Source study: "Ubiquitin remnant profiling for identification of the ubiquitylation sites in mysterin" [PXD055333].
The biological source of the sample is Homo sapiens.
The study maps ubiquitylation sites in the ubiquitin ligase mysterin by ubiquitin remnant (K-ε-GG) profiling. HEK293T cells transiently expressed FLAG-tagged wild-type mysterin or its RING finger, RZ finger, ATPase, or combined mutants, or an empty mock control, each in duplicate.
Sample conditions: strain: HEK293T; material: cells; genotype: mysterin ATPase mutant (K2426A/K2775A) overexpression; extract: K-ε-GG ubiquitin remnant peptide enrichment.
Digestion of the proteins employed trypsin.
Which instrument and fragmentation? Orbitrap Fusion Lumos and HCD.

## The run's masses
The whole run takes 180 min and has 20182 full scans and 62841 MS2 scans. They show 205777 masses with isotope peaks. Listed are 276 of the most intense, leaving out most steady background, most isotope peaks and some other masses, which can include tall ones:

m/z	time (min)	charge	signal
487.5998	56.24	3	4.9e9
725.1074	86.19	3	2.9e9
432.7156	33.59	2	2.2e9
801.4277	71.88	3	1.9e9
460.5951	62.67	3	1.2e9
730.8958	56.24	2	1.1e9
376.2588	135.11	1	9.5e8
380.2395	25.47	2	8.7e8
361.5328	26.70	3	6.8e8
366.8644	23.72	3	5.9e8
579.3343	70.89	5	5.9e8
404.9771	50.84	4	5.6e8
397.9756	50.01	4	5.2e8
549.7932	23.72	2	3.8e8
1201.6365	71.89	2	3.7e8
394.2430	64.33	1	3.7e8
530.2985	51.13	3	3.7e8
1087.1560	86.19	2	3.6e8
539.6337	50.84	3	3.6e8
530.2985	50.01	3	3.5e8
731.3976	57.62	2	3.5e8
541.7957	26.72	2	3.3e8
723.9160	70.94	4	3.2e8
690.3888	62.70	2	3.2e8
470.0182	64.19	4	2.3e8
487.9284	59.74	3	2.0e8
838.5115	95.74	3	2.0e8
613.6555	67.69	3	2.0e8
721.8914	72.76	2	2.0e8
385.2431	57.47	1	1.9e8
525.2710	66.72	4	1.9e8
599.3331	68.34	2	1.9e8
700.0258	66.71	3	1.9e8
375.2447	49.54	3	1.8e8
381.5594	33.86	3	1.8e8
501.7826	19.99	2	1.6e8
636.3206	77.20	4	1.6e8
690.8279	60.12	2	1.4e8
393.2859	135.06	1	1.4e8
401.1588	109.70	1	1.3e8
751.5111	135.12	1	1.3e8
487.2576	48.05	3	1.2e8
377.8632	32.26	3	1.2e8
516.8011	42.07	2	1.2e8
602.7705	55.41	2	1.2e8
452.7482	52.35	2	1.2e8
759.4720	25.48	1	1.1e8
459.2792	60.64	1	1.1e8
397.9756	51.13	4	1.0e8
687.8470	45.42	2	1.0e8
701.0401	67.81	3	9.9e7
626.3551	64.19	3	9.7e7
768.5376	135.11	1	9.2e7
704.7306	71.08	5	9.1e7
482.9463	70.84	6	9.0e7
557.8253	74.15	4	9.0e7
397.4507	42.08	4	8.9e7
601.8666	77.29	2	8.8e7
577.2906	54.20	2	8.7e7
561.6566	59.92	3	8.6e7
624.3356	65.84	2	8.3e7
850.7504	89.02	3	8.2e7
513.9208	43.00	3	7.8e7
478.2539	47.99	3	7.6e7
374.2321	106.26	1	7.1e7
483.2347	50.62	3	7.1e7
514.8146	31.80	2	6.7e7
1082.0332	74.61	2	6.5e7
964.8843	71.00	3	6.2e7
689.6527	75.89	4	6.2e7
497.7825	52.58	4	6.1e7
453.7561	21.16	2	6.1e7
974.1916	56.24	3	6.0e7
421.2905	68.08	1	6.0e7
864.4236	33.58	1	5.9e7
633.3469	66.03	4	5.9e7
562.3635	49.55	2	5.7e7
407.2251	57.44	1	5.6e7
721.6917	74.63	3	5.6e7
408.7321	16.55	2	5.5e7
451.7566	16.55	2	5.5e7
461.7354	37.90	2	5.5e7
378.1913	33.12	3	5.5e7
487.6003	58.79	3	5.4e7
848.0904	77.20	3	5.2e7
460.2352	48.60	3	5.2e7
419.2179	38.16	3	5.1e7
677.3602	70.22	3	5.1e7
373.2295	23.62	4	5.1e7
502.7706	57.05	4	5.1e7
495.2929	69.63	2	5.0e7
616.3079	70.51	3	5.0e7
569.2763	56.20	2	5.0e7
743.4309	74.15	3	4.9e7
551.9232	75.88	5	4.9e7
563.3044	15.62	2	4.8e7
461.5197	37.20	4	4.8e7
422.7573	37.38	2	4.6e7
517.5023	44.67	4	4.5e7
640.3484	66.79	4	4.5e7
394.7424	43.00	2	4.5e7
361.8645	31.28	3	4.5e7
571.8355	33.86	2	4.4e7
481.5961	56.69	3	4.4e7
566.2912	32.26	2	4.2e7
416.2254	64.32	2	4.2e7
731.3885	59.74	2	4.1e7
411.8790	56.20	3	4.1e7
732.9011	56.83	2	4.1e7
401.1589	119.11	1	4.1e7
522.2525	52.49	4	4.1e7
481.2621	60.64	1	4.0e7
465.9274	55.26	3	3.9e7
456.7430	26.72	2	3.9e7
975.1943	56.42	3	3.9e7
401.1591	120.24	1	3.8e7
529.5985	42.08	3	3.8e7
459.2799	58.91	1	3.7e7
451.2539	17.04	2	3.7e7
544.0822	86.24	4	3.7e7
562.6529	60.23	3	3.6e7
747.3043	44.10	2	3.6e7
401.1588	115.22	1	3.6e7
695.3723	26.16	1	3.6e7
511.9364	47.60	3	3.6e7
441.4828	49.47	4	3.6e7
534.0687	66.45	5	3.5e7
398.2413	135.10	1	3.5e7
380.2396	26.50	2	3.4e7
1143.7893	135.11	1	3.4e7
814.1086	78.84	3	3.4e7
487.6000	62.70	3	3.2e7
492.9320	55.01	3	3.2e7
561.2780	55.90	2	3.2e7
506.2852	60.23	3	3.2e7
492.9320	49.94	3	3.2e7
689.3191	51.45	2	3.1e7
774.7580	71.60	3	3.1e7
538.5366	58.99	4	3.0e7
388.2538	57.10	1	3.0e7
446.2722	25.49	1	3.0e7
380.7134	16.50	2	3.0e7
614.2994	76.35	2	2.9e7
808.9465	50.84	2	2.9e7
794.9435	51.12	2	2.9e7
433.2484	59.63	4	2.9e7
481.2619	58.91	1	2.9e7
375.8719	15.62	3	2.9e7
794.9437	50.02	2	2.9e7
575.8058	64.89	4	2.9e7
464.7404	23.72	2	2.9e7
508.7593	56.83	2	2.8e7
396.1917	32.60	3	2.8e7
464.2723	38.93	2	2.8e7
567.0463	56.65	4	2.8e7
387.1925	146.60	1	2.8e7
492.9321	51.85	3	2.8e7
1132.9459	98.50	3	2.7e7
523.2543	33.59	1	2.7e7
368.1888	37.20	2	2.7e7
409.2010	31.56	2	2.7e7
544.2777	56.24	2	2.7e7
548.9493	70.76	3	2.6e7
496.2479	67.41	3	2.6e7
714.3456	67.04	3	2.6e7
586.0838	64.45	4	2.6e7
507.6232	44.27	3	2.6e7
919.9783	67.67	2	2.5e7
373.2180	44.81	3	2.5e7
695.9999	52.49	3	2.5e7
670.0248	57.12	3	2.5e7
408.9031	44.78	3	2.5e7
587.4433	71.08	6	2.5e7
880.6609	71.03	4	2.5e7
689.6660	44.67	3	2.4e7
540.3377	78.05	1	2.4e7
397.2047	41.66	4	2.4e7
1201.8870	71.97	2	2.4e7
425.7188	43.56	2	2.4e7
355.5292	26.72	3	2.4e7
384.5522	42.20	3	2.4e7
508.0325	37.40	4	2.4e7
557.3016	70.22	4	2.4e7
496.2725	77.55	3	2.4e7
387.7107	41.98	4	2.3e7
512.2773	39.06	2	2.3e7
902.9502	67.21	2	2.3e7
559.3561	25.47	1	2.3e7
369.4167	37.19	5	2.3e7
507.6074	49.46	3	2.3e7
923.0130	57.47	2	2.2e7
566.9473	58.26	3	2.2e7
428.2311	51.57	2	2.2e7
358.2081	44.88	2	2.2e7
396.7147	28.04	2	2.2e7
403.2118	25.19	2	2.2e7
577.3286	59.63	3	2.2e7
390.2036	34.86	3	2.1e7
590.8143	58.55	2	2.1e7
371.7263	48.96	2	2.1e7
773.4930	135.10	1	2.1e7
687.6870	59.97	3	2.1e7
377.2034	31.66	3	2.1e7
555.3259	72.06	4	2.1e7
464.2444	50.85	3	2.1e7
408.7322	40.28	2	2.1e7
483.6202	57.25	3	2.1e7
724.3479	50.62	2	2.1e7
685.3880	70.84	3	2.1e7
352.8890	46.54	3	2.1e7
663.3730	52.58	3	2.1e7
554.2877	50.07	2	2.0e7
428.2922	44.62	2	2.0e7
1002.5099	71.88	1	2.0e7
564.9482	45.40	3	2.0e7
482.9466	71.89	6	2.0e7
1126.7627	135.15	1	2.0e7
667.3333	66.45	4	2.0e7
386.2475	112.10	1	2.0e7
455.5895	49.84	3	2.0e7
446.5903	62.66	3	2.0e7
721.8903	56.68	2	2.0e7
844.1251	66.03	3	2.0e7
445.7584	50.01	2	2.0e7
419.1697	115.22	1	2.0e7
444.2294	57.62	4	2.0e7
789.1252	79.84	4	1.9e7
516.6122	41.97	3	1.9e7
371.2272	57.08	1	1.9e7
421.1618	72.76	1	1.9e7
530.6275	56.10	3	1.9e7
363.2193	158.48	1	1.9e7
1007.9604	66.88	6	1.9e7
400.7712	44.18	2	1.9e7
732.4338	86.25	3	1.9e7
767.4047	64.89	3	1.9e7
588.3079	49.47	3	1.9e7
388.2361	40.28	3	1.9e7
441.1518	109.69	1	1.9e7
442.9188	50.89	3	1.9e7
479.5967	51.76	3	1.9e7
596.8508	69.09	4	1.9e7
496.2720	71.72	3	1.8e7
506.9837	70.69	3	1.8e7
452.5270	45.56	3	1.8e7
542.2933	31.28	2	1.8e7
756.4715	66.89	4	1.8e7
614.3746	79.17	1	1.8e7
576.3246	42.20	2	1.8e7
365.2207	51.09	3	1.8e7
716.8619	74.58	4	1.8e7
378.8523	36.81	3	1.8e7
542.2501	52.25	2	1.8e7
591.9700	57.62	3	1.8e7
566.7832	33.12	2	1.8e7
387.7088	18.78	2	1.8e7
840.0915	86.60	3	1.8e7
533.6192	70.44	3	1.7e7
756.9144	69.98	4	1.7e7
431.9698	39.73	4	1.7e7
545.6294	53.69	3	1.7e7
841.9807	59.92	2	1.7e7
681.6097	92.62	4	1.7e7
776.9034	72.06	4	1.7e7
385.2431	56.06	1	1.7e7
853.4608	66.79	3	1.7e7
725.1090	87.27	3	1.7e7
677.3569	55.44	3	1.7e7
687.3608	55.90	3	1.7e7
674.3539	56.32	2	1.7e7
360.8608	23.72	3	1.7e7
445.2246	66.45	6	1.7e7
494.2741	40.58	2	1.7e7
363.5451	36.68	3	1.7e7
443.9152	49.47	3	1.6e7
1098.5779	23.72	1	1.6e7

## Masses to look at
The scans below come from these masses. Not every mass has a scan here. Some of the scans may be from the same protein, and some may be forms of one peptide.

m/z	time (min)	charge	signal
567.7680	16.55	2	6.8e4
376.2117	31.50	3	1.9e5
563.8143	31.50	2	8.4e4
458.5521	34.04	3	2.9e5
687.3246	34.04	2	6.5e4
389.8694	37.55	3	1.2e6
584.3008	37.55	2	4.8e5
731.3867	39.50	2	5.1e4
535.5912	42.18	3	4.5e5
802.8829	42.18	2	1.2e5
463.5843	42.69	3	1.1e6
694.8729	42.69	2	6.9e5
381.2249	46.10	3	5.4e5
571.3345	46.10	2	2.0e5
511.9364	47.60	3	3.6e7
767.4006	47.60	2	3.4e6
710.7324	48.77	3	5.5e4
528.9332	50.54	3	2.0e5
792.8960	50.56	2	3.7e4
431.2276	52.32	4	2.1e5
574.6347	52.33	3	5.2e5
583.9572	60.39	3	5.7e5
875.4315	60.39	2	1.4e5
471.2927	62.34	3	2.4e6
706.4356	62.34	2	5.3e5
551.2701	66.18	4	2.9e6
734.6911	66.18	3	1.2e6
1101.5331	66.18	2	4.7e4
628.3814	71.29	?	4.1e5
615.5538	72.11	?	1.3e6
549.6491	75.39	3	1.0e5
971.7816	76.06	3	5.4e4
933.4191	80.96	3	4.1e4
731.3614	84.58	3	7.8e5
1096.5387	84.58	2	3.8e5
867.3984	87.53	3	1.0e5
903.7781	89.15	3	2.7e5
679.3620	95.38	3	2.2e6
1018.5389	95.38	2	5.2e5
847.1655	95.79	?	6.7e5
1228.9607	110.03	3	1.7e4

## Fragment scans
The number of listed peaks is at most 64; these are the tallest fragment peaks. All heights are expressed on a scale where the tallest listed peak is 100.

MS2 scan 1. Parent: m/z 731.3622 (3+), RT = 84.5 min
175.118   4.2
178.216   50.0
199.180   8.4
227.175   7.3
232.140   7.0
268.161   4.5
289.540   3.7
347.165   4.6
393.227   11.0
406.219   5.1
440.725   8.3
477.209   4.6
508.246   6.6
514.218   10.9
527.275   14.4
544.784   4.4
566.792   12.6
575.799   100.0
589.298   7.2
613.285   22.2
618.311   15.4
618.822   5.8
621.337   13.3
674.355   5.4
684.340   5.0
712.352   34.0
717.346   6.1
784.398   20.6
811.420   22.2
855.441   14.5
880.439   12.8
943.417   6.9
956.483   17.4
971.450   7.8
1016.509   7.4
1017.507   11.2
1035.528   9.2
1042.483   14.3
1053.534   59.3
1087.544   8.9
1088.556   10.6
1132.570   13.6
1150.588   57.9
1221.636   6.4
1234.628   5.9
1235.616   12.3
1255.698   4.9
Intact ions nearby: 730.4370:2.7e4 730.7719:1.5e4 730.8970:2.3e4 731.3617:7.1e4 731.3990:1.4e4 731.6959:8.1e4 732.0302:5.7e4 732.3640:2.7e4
Ion assignments: 575.80 = y10 2+ | 1053.53 = y9 | 1150.59 = y10 | 712.35 = b7 | 613.29 = b6 | 811.42 = b8 | 784.40 = y6 | 956.48 = y8 | 855.44 = y7 | 527.28 = y9 2+ | 1042.48 = b10 | 1132.57 = y10-H2O | 621.34 = y5 | 566.79 = y10-H2O 2+ | 393.23 = y3 | 514.22 = internal PADTE | 1035.53 = y9-H2O | 971.45 = b9 | 508.25 = y4 | 1221.64 = y11 | 268.16 = b3 | 175.12 = y1
Potential peptides:
1. VPADTEVVC[+57.0215]APPTAYIDFAR (almost certain, 99%)
Protein: Triosephosphate isomerase (TPI1, P60174)

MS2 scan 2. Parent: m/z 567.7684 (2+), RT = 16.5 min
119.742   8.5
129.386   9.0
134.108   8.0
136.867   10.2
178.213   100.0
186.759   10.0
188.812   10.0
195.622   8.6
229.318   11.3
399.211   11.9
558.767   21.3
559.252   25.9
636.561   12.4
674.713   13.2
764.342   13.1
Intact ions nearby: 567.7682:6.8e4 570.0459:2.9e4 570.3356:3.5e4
Ion assignments: 559.25 = p-NH3 2+ | 558.77 = p-H2O 2+ | 764.34 = y6 | 399.21 = y3
Potential peptides:
1. QK[+114.0429]SYDHSR (highly likely, 90%)
Protein: Next to BRCA1 gene 1 protein (NBR1, Q14596)

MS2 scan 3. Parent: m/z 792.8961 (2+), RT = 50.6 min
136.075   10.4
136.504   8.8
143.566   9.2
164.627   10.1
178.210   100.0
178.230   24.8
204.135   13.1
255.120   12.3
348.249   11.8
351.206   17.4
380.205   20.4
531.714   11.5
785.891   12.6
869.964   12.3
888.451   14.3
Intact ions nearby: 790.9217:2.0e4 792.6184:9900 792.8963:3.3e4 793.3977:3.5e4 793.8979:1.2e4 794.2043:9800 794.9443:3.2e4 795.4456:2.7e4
Ion assignments: 380.21 = b2 | 351.21 = y3 | 204.14 = y2 | 136.08 = Imm-Y
Potential peptides:
1. K[+114.0429]HLTSMATSYFGK (highly likely, 90%)
Protein: Golgi apparatus membrane protein TVP23 homolog B (TVP23B, Q9NYZ1) (or a close relative)

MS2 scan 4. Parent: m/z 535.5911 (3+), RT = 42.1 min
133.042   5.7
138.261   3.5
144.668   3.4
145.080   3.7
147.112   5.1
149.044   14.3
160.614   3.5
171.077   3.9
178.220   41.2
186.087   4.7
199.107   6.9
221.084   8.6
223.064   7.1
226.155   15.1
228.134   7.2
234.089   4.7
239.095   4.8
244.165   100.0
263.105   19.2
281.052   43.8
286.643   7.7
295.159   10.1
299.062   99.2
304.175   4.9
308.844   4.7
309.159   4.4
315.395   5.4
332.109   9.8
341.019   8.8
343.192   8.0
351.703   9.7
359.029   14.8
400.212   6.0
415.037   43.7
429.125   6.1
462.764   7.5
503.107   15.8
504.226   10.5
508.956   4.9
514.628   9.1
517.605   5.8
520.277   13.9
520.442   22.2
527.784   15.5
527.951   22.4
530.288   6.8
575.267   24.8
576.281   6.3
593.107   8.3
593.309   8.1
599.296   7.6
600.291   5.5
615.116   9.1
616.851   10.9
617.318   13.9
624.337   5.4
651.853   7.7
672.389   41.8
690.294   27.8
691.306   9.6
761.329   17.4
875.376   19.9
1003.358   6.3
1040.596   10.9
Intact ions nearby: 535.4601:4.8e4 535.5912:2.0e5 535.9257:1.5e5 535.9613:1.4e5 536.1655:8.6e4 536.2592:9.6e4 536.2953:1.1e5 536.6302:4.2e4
Ion assignments: 244.17 = y2 | 690.29 = y6 | 575.27 = y5 | 875.38 = y8 | 761.33 = y7 | 226.16 = y2-H2O | 617.32 = b4 | 504.23 = b3 | 332.11 = internal DSE | 599.30 = b4-H2O | 133.04 = a1 | 600.29 = b4-NH3 | 147.11 = y1 | 234.09 = a2 | 309.16 = b4 2+
Potential peptides:
1. C[+57.0215]TK[+114.0429]IINADSEDPK (almost certain, 99%)
Protein: 26S proteasome regulatory subunit 7 (PSMC2, P35998)

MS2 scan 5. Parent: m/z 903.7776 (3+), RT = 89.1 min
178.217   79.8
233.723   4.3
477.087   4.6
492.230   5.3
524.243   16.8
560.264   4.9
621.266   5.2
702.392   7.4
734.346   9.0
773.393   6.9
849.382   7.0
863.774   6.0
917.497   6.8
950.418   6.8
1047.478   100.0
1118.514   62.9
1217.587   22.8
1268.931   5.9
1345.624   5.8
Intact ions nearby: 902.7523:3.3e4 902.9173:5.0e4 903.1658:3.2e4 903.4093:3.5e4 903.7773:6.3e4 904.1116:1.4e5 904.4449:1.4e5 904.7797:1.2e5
Ion assignments: 1047.48 = y9 | 1118.51 = y10 | 1217.59 = y11 | 524.24 = y9 2+ | 734.35 = y6 | 849.38 = y7 | 950.42 = y8 | 917.50 = b7-NH3 | 1345.62 = y12 | 492.23 = y4 | 621.27 = y5
Potential peptides:
1. QFAK[+114.0429]FVVDLSDQVAPTDIEEGMR (highly likely, 90%)
Protein: 26S proteasome regulatory subunit 7 (PSMC2, P35998)

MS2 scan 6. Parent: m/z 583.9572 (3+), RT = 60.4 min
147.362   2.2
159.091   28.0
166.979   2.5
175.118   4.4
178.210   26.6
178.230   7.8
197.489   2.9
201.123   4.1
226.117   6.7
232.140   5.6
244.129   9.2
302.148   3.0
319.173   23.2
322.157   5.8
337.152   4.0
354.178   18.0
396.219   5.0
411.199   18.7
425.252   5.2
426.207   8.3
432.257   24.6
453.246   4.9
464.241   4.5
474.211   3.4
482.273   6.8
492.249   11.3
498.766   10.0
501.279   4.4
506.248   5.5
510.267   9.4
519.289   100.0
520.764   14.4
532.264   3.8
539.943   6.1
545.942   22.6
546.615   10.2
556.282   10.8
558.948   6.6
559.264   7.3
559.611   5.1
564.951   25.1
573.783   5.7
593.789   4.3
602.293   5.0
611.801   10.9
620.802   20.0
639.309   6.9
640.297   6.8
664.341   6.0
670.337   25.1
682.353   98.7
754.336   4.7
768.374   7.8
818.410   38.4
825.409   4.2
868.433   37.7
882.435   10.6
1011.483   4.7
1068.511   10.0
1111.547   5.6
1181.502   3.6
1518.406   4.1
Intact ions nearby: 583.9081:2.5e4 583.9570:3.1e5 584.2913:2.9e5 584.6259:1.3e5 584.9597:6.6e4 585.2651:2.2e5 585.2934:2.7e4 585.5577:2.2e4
Ion assignments: 519.29 = y5 | 682.35 = y6 | 868.43 = y7 | 159.09 = Imm-W | 670.34 = y11 2+ | 432.26 = y4 | 319.17 = y3 | 620.80 = y10 2+ | 411.20 = b3 | 611.80 = y10-H2O 2+ | 556.28 = y9 2+ | 882.44 = b7 | 1068.51 = b8 | 498.77 = y8 2+ | 510.27 = b4 | 244.13 = internal DK | 426.21 = y7-NH3 2+ | 639.31 = b5 | 482.27 = a4 | 664.34 = y6-H2O | 232.14 = y2 | 1111.55 = y9 | 754.34 = b6 | 175.12 = y1 | 501.28 = y5-H2O | 201.12 = internal SL | 302.15 = y3-NH3
Potential peptides:
1. [-17.0265]-QGK[+114.0429]VEDKWYSLSGR (almost certain, 98%)
Protein: Toll-interacting protein (TOLLIP, Q9H0E2)

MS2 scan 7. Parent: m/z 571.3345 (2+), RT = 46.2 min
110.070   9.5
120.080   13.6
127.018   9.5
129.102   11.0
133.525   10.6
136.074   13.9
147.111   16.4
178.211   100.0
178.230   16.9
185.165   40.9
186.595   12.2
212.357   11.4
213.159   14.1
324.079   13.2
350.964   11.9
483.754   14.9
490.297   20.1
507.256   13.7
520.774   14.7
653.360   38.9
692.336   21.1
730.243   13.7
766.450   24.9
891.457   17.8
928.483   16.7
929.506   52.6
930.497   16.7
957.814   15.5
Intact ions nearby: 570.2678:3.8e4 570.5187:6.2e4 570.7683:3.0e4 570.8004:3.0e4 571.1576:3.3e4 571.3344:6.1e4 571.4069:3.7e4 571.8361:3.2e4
Ion assignments: 929.51 = y6 | 185.17 = a2 | 653.36 = y4 | 766.45 = y5 | 490.30 = y3 | 147.11 = y1 | 213.16 = b2 | 136.07 = Imm-Y | 507.26 = internal YTK[+114.0429] | 129.10 = y1-H2O
Potential peptides:
1. IVYLYTK[+114.0429]K (almost certain, 99%)
Protein: Large ribosomal subunit protein eL34 (RPL34, P49207)

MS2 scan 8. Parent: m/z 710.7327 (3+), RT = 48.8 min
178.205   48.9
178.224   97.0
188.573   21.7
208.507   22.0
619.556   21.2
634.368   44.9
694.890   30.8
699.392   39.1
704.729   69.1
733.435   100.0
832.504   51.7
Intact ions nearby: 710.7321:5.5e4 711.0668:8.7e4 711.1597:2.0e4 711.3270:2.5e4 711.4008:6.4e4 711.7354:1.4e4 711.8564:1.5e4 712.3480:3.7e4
Ion assignments: 733.44 = y6 | 704.73 = p-H2O 3+ | 832.50 = y7 | 634.37 = y5 | 694.89 = y12 2+
Potential peptides:
1. ELEK[+114.0429]KFSGKHVVFIAQR (about even, 45%)
2. ELEKK[+114.0429]FSGKHVVFIAQR (about even, 40%)
3. ELEKKFSGK[+114.0429]HVVFIAQR (less likely, 5%)
Protein: Small ribosomal subunit protein eS7 (RPS7, P62081)

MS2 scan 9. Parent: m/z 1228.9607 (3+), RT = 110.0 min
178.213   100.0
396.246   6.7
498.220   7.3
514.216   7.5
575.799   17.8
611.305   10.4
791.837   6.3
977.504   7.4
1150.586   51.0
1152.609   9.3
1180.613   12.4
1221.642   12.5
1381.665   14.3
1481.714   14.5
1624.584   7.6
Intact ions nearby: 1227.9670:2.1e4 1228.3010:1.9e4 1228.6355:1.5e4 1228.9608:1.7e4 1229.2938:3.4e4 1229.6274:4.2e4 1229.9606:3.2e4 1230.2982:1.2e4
Against scan 1, the neutral mass is about 1492.80 Da heavier. Recurring here: scan 1's y10, y10 2+ and y11.
Ion assignments: 1150.59 = y10 | 575.80 = y10 2+ | 1381.67 = y12 | 1221.64 = y11 | 1180.61 = b12 | 611.31 = b6 | 1152.61 = b22 2+ | 514.22 = internal PADTE | 498.22 = b5
Potential peptides:
1. [-17.0265]-QSLGELIGTLNAAK[+114.0429]VPADTEVVC[+57.0215]APPTAYIDFAR (about even, 60%)
Protein: Triosephosphate isomerase (TPI1, P60174), if the peptide is right

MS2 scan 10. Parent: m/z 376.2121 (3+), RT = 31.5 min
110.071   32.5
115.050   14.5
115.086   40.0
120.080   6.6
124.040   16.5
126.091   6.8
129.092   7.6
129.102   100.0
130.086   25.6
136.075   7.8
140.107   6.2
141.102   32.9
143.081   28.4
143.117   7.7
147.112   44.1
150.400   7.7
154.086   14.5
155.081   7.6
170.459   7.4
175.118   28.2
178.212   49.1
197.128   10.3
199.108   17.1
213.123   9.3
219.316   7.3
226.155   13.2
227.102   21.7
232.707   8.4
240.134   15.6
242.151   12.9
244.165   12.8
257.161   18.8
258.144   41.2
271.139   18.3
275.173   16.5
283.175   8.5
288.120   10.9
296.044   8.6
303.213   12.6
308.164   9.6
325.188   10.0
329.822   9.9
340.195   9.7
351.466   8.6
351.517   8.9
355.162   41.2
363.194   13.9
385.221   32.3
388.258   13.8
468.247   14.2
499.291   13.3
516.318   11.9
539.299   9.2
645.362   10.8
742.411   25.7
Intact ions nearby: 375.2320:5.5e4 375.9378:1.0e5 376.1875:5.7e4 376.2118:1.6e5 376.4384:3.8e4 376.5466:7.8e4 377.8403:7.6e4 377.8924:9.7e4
Ion assignments: 129.10 = y1-H2O | 147.11 = y1 | 355.16 = internal PEQ | 258.14 = y2-NH3 | 115.09 = a2 | 385.22 = b3 | 143.08 = b2 | 742.41 = y6 | 130.09 = y1-NH3 | 257.16 = y2-H2O | 275.17 = y2 | 468.25 = internal PEQI | 363.19 = y6-NH3 2+ | 388.26 = y3 | 499.29 = y4-NH3 | 516.32 = y4 | 645.36 = y5
Potential peptides:
1. AAK[+114.0429]PEQIQK (almost certain, 99%)
Protein: Serine/threonine-protein kinase VRK1 (VRK1, Q99986)

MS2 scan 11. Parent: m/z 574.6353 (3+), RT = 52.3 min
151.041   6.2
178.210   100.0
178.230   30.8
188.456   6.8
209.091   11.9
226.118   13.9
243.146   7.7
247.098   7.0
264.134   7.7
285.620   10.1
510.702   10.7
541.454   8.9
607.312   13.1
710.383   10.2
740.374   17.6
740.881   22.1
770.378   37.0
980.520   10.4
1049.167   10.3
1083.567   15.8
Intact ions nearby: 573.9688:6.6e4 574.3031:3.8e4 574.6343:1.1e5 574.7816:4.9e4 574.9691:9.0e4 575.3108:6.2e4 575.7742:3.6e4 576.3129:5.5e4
Ion assignments: 770.38 = y6 | 740.88 = y12 2+ M+1 | 740.37 = y12 2+ | 226.12 = b2-NH3 | 607.31 = y5 | 710.38 = b7 | 243.15 = b2
Potential peptides:
1. NKPGEIAK[+114.0429]YMETVK (highly likely, 90%)
Protein: Serine/threonine-protein kinase VRK1 (VRK1, Q99986)

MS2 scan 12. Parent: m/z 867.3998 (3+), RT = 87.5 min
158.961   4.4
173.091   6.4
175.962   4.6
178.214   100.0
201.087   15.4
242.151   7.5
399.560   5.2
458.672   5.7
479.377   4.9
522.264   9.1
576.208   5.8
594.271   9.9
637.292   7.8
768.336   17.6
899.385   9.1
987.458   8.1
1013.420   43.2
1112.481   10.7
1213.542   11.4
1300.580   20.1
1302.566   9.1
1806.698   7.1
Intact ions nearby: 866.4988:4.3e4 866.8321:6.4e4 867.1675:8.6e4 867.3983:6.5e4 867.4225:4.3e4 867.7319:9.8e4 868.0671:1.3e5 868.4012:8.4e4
Ion assignments: 1013.42 = y8 | 1300.58 = y11 | 768.34 = y6 | 201.09 = b2 | 1213.54 = y10 | 1112.48 = y9 | 594.27 = b9 2+ | 899.39 = y7 | 522.26 = y4 | 637.29 = y5 | 242.15 = internal IQ | 173.09 = a2
Potential peptides:
1. AEIQDMK[+114.0429]QELSTVNMMDEFAR (almost certain, 99%)
Protein: Guided entry of tail-anchored proteins factor 1 (GET1, O00258)

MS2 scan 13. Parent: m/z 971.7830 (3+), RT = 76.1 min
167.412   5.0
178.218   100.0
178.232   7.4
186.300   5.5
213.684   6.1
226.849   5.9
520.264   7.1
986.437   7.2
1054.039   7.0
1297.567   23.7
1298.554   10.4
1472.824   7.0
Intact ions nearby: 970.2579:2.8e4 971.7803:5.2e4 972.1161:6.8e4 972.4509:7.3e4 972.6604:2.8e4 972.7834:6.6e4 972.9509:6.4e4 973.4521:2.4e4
Ion assignments: 1297.57 = y12 | 986.44 = y9 | 520.26 = y5
Potential peptides:
1. IDPTVTMMQVEEK[+114.0429]PDVTYSDVGGC[+57.0215]K (about even, 60%)
Protein: 26S proteasome regulatory subunit 7 (PSMC2, P35998), if the peptide is right

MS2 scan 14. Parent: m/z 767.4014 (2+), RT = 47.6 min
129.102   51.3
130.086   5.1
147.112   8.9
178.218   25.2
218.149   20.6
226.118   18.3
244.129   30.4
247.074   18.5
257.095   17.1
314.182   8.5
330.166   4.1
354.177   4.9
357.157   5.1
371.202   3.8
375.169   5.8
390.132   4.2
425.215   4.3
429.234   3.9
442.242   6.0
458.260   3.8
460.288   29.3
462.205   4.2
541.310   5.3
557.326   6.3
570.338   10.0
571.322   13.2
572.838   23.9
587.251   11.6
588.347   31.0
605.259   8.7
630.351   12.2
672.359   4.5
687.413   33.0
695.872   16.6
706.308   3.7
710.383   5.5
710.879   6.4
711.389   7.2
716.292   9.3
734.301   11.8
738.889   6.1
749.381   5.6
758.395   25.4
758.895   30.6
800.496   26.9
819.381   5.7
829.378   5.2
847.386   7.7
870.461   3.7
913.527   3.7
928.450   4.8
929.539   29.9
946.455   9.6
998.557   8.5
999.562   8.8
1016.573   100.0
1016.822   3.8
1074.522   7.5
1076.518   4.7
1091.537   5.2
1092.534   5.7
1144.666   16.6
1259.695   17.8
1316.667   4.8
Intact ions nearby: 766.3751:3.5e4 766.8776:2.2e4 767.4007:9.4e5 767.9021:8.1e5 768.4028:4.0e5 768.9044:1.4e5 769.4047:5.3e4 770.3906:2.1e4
Ion assignments: 1016.57 = y8 | 129.10 = y1-H2O | 687.41 = y5 | 588.35 = y4 | 758.90 = p-H2O 2+ M+1 | 244.13 = internal DK | 929.54 = y7 | 460.29 = y3 | 800.50 = y6 | 758.40 = p-H2O 2+ | 572.84 = y9 2+ | 218.15 = y2 | 247.07 = internal MD | 1259.70 = y10 | 257.10 = b2-H2O | 695.87 = y11 2+ | 1144.67 = y9 | 571.32 = y4-NH3 | 630.35 = y10 2+ | 734.30 = b6 | 587.25 = b5-H2O | 570.34 = y4-H2O | 946.46 = b8 | 716.29 = b6-H2O | 147.11 = y1 | 999.56 = y8-H2O M+1 | 605.26 = b5 | 998.56 = y8-H2O | 314.18 = internal K[+114.0429]A | 847.39 = b7 | 1074.52 = b9 | 442.24 = internal QK[+114.0429]A | 375.17 = internal MDK | 541.31 = internal VQK[+114.0429]A | 829.38 = b7-H2O | 130.09 = y1-NH3 | 928.45 = b8-H2O | 390.13 = b3 | 330.17 = internal SEL | 429.23 = internal SELV | 458.26 = internal KSEL | 371.20 = internal QK[+114.0429] | 706.31 = a6
Potential peptides:
1. [+42.0106]-TMDKSELVQK[+114.0429]AK (almost certain, 99%)
Protein: 14-3-3 protein beta/alpha (YWHAB, P31946)

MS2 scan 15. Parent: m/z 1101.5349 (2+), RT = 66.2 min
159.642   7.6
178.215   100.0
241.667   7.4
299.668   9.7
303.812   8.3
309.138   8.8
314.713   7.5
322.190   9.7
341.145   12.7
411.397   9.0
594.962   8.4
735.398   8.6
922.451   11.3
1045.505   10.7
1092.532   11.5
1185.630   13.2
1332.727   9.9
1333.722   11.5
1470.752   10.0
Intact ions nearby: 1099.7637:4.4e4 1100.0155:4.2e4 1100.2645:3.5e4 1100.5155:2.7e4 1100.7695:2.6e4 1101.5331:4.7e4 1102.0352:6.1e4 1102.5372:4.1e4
Ion assignments: 1185.63 = y8 | 341.15 = b4-H2O | 1092.53 = p-H2O 2+ | 1333.72 = y9 M+1 | 922.45 = y14 2+ | 1332.73 = y9 | 322.19 = y2 | 735.40 = y10 2+
Potential peptides:
1. [+42.0106]-ASSAASSEHFEK[+114.0429]LHEIFR (highly likely, 90%)
Protein: Vesicle transport through interaction with t-SNAREs homolog 1B (VTI1B, Q9UEU0)

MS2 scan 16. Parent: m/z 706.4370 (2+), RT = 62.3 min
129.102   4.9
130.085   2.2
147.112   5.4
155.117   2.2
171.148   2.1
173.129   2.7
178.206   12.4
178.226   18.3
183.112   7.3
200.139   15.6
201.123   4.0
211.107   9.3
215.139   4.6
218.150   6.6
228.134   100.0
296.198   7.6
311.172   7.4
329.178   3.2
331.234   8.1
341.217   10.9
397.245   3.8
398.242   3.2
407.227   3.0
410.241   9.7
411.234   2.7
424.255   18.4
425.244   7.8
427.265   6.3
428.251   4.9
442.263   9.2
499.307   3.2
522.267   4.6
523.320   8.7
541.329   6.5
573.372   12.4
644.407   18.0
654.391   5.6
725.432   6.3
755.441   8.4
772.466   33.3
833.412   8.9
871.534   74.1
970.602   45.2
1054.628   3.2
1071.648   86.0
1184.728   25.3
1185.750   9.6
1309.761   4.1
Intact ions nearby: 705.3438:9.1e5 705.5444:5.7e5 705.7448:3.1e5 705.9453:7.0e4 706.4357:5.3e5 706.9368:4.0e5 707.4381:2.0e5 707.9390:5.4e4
Ion assignments: 228.13 = b2 | 1071.65 = y9 | 871.53 = y7 | 970.60 = y8 | 772.47 = y6 | 1184.73 = y10 | 424.26 = b4-H2O | 644.41 = y5 | 200.14 = a2 | 573.37 = y4 | 341.22 = b3 | 211.11 = b2-NH3 | 442.26 = b4 | 523.32 = b5-H2O | 755.44 = y6-NH3 | 331.23 = y3 | 218.15 = y2 | 541.33 = b5 | 427.27 = internal AK[+114.0429]L | 147.11 = y1 | 428.25 = internal NITV | 129.10 = y1-H2O | 215.14 = internal IT | 201.12 = y2-NH3 | 1054.63 = y9-NH3 | 398.24 = internal VVQA | 130.09 = y1-NH3
Potential peptides:
1. LNITVVQAK[+114.0429]LAK (almost certain, 99%)
Protein: Toll-interacting protein (TOLLIP, Q9H0E2)

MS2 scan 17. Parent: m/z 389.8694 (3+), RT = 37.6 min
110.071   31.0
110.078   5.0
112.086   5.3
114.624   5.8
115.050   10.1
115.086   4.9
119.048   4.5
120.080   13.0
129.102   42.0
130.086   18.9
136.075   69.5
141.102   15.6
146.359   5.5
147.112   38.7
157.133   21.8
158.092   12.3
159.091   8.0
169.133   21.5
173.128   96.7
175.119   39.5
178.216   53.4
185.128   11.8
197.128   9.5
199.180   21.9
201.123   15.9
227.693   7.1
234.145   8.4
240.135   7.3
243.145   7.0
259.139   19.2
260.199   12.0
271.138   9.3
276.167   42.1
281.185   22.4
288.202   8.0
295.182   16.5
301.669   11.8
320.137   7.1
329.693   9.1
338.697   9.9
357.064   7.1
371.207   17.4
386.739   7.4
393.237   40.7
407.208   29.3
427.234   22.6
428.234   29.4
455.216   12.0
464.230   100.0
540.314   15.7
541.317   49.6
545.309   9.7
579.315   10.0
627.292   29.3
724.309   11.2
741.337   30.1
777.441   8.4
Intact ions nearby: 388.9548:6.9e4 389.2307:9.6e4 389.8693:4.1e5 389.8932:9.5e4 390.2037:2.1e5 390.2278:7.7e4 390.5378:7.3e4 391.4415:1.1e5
Ion assignments: 464.23 = y4 | 136.08 = Imm-Y | 276.17 = y2 | 175.12 = y1 | 741.34 = y6 | 407.21 = y3 | 627.29 = y5 | 157.13 = a2 | 259.14 = y2-NH3 | 158.09 = y1-NH3 | 185.13 = b2 | 724.31 = y6-NH3 | 112.09 = Imm-R-NH3
Potential peptides:
1. LAK[+114.0429]NYGMTR (almost certain, 99%)
Protein: Toll-interacting protein (TOLLIP, Q9H0E2)

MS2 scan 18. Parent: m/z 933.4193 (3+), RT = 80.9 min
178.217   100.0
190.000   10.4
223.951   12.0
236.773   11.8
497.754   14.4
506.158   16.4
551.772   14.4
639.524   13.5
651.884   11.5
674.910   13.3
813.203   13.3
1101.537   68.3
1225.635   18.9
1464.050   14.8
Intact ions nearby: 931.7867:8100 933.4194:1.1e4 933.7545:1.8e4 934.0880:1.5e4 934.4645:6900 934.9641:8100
Ion assignments: 1101.54 = y9 | 506.16 = b4
Potential peptides:
1. C[+57.0215]SEEDLK[+114.0429]AIQDM[+15.9949]FPNMDQEVIR (about even, 60%)
Protein: Toll-interacting protein (TOLLIP, Q9H0E2), if the peptide is right

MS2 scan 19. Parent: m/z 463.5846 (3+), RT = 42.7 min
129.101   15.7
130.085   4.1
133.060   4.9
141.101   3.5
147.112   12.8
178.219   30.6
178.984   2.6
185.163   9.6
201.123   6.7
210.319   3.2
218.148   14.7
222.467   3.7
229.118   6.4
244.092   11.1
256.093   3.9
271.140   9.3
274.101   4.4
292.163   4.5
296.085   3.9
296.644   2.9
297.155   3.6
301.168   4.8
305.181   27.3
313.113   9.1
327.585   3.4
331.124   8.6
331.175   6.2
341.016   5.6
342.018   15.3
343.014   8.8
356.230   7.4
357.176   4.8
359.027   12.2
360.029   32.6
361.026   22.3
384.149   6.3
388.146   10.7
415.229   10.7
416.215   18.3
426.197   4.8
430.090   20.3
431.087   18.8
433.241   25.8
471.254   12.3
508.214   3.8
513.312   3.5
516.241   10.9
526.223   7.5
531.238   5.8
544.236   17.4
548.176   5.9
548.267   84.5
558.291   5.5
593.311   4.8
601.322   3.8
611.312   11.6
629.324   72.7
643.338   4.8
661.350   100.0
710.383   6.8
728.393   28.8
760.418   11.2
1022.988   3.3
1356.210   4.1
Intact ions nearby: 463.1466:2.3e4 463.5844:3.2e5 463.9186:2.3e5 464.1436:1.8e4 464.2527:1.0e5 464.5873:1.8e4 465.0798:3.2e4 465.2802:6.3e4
Ion assignments: 661.35 = y6 | 548.27 = y5 | 629.32 = b5 | 728.39 = b6 | 305.18 = y3 | 433.24 = y4 | 416.22 = y4-NH3 | 129.10 = y1-H2O | 218.15 = y2 | 147.11 = y1 | 471.25 = b3 | 611.31 = b5-H2O | 760.42 = y7 | 244.09 = internal DQ | 516.24 = internal K[+114.0429]DSA | 415.23 = y4-H2O | 313.11 = internal DQS-H2O | 331.12 = internal DQS | 356.23 = b2 | 710.38 = b6-H2O | 201.12 = y2-NH3 | 229.12 = internal LD | 331.18 = y6 2+ | 531.24 = y5-NH3 | 558.29 = b4 | 357.18 = internal LDQ | 643.34 = y6-H2O | 274.10 = internal DSA | 130.09 = y1-NH3 | 256.09 = internal DSA-H2O
Potential peptides:
1. LK[+114.0429]DSAVLDQSAK (almost certain, 99%)
Protein: Rab11 family-interacting protein 5 (RAB11FIP5, Q9BXF6)

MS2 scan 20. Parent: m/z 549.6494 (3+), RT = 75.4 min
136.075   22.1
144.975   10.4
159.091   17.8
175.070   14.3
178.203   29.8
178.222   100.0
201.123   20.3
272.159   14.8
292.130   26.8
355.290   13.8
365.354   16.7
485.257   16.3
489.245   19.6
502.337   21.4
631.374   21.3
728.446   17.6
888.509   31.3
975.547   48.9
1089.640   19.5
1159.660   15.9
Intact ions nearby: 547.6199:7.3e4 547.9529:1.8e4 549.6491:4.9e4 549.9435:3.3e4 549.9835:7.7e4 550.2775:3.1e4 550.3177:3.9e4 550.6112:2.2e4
Ion assignments: 975.55 = y8 | 888.51 = y7 | 502.34 = y3 | 631.37 = y4 | 1159.66 = y10 | 272.16 = internal SIA | 175.07 = b2
Potential peptides:
1. SSLSIALSSGLEK[+114.0429]LK (highly likely, 85%)
Protein: Rab11 family-interacting protein 5 (RAB11FIP5, Q9BXF6)

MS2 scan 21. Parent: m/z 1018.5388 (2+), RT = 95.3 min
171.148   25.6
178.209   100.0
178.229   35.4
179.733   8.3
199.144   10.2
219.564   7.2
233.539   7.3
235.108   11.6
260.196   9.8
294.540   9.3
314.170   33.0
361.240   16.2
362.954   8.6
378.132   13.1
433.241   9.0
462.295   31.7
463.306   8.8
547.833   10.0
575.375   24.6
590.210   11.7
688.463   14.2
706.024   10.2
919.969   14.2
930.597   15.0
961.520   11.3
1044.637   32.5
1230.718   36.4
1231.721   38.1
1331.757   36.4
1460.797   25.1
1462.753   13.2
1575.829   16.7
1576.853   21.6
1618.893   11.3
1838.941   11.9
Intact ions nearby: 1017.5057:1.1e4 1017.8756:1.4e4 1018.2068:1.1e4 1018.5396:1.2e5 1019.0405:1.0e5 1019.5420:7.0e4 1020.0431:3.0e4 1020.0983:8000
Ion assignments: 1231.72 = y9 M+1 | 1331.76 = y10 | 1230.72 = y9 | 314.17 = b3 | 1044.64 = y8 | 462.30 = y4 | 171.15 = a2 | 1460.80 = y11 | 575.38 = y5 | 1575.83 = y12 | 361.24 = y3 | 930.60 = y7 | 688.46 = y6 | 378.13 = internal DFD | 199.14 = b2 | 260.20 = y2
Potential peptides:
1. VVDFDETWNK[+114.0429]LLTTIK (almost certain, 99%)
Protein: Cullin-2 (CUL2, Q13617)

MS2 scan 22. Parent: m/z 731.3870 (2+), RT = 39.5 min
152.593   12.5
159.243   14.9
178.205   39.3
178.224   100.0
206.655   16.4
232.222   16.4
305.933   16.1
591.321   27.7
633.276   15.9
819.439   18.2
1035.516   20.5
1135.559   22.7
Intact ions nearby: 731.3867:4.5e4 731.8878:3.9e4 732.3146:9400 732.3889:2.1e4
Ion assignments: 591.32 = y4 | 1135.56 = y9
Potential peptides:
1. LVNTSENLSK[+114.0429]SR (about even, 60%)
Protein: Vesicle transport through interaction with t-SNAREs homolog 1B (VTI1B, Q9UEU0), if the peptide is right

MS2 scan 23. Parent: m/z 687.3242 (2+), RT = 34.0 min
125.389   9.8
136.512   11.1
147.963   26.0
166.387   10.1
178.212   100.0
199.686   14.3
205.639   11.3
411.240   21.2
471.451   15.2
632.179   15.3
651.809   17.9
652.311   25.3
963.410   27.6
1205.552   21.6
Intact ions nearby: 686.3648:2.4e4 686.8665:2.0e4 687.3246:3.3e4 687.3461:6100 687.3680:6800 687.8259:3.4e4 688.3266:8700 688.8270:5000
Ion assignments: 963.41 = y9 | 652.31 = y11 2+ M+1 | 1205.55 = y10 | 411.24 = b3 | 651.81 = y11 2+
Potential peptides:
1. APK[+114.0429]SAC[+57.0215]GVC[+57.0215]PGR (highly likely, 90%)
Protein: Large ribosomal subunit protein eL34 (RPL34, P49207)

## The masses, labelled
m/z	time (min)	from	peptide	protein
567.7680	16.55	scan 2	QK[+114.0429]SYDHSR	NBR1
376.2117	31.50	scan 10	AAK[+114.0429]PEQIQK	VRK1
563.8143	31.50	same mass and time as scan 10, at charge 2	AAK[+114.0429]PEQIQK	VRK1
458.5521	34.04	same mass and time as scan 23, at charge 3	APK[+114.0429]SAC[+57.0215]GVC[+57.0215]PGR	RPL34
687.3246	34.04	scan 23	APK[+114.0429]SAC[+57.0215]GVC[+57.0215]PGR	RPL34
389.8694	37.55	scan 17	LAK[+114.0429]NYGMTR	TOLLIP
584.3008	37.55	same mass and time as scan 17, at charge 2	LAK[+114.0429]NYGMTR	TOLLIP
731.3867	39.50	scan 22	LVNTSENLSK[+114.0429]SR (uncertain)	VTI1B, if the peptide is right
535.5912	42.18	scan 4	C[+57.0215]TK[+114.0429]IINADSEDPK	PSMC2
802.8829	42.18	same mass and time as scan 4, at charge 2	C[+57.0215]TK[+114.0429]IINADSEDPK	PSMC2
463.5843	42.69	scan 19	LK[+114.0429]DSAVLDQSAK	RAB11FIP5
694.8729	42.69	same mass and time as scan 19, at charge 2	LK[+114.0429]DSAVLDQSAK	RAB11FIP5
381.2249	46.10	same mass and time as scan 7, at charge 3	IVYLYTK[+114.0429]K	RPL34
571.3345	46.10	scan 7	IVYLYTK[+114.0429]K	RPL34
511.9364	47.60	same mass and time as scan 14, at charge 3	[+42.0106]-TMDKSELVQK[+114.0429]AK	YWHAB
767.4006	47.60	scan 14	[+42.0106]-TMDKSELVQK[+114.0429]AK	YWHAB
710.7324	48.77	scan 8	ELEK[+114.0429]KFSGKHVVFIAQR (site uncertain)	RPS7
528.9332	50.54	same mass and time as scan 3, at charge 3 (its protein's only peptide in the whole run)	K[+114.0429]HLTSMATSYFGK	TVP23B (or a close relative) (rests on one peptide)
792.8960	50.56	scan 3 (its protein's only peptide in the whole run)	K[+114.0429]HLTSMATSYFGK	TVP23B (or a close relative) (rests on one peptide)
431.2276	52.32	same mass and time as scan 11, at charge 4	NKPGEIAK[+114.0429]YMETVK	VRK1
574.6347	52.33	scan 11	NKPGEIAK[+114.0429]YMETVK	VRK1
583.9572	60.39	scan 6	[-17.0265]-QGK[+114.0429]VEDKWYSLSGR	TOLLIP
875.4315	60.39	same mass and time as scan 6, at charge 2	[-17.0265]-QGK[+114.0429]VEDKWYSLSGR	TOLLIP
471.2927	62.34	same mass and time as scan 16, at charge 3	LNITVVQAK[+114.0429]LAK	TOLLIP
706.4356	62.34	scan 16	LNITVVQAK[+114.0429]LAK	TOLLIP
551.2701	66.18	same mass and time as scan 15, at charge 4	[+42.0106]-ASSAASSEHFEK[+114.0429]LHEIFR	VTI1B
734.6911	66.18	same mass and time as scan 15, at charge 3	[+42.0106]-ASSAASSEHFEK[+114.0429]LHEIFR	VTI1B
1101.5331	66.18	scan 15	[+42.0106]-ASSAASSEHFEK[+114.0429]LHEIFR	VTI1B
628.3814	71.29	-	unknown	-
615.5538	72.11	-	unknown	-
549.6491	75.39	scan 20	SSLSIALSSGLEK[+114.0429]LK	RAB11FIP5
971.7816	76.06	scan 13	IDPTVTMMQVEEK[+114.0429]PDVTYSDVGGC[+57.0215]K (uncertain)	PSMC2, if the peptide is right
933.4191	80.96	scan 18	C[+57.0215]SEEDLK[+114.0429]AIQDM[+15.9949]FPNMDQEVIR (uncertain)	TOLLIP, if the peptide is right
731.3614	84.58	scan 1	VPADTEVVC[+57.0215]APPTAYIDFAR	TPI1
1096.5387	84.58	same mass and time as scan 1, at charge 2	VPADTEVVC[+57.0215]APPTAYIDFAR	TPI1
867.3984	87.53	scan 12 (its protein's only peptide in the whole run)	AEIQDMK[+114.0429]QELSTVNMMDEFAR	GET1 (rests on one peptide)
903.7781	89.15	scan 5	QFAK[+114.0429]FVVDLSDQVAPTDIEEGMR	PSMC2
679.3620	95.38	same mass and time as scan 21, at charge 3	VVDFDETWNK[+114.0429]LLTTIK	CUL2
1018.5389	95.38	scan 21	VVDFDETWNK[+114.0429]LLTTIK	CUL2
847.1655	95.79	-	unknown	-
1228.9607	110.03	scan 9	[-17.0265]-QSLGELIGTLNAAK[+114.0429]VPADTEVVC[+57.0215]APPTAYIDFAR (uncertain)	TPI1, if the peptide is right

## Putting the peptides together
- Scans 4 and 5: 2 peptides of 26S proteasome regulatory subunit 7 (PSMC2, P35998). These scans cover residues 98-110 and 117-139 of its 433 residues. Scan 13 may belong here too.
- Scans 6, 16 and 17: 3 peptides of Toll-interacting protein (TOLLIP, Q9H0E2). These scans cover residues 55-72 and 144-157 of its 274 residues. Scan 18 may belong here too.
- Scans 7 and 23: 2 peptides of Large ribosomal subunit protein eL34 (RPL34, P49207). These scans cover residues 30-37 and 41-52 of its 117 residues.
- Scans 10 and 11: 2 peptides of Serine/threonine-protein kinase VRK1 (VRK1, Q99986). These scans cover residues 90-98 and 294-307 of its 396 residues.
- Scans 19 and 20: 2 peptides of Rab11 family-interacting protein 5 (RAB11FIP5, Q9BXF6). These scans cover residues 546-560 and 585-596 of its 653 residues.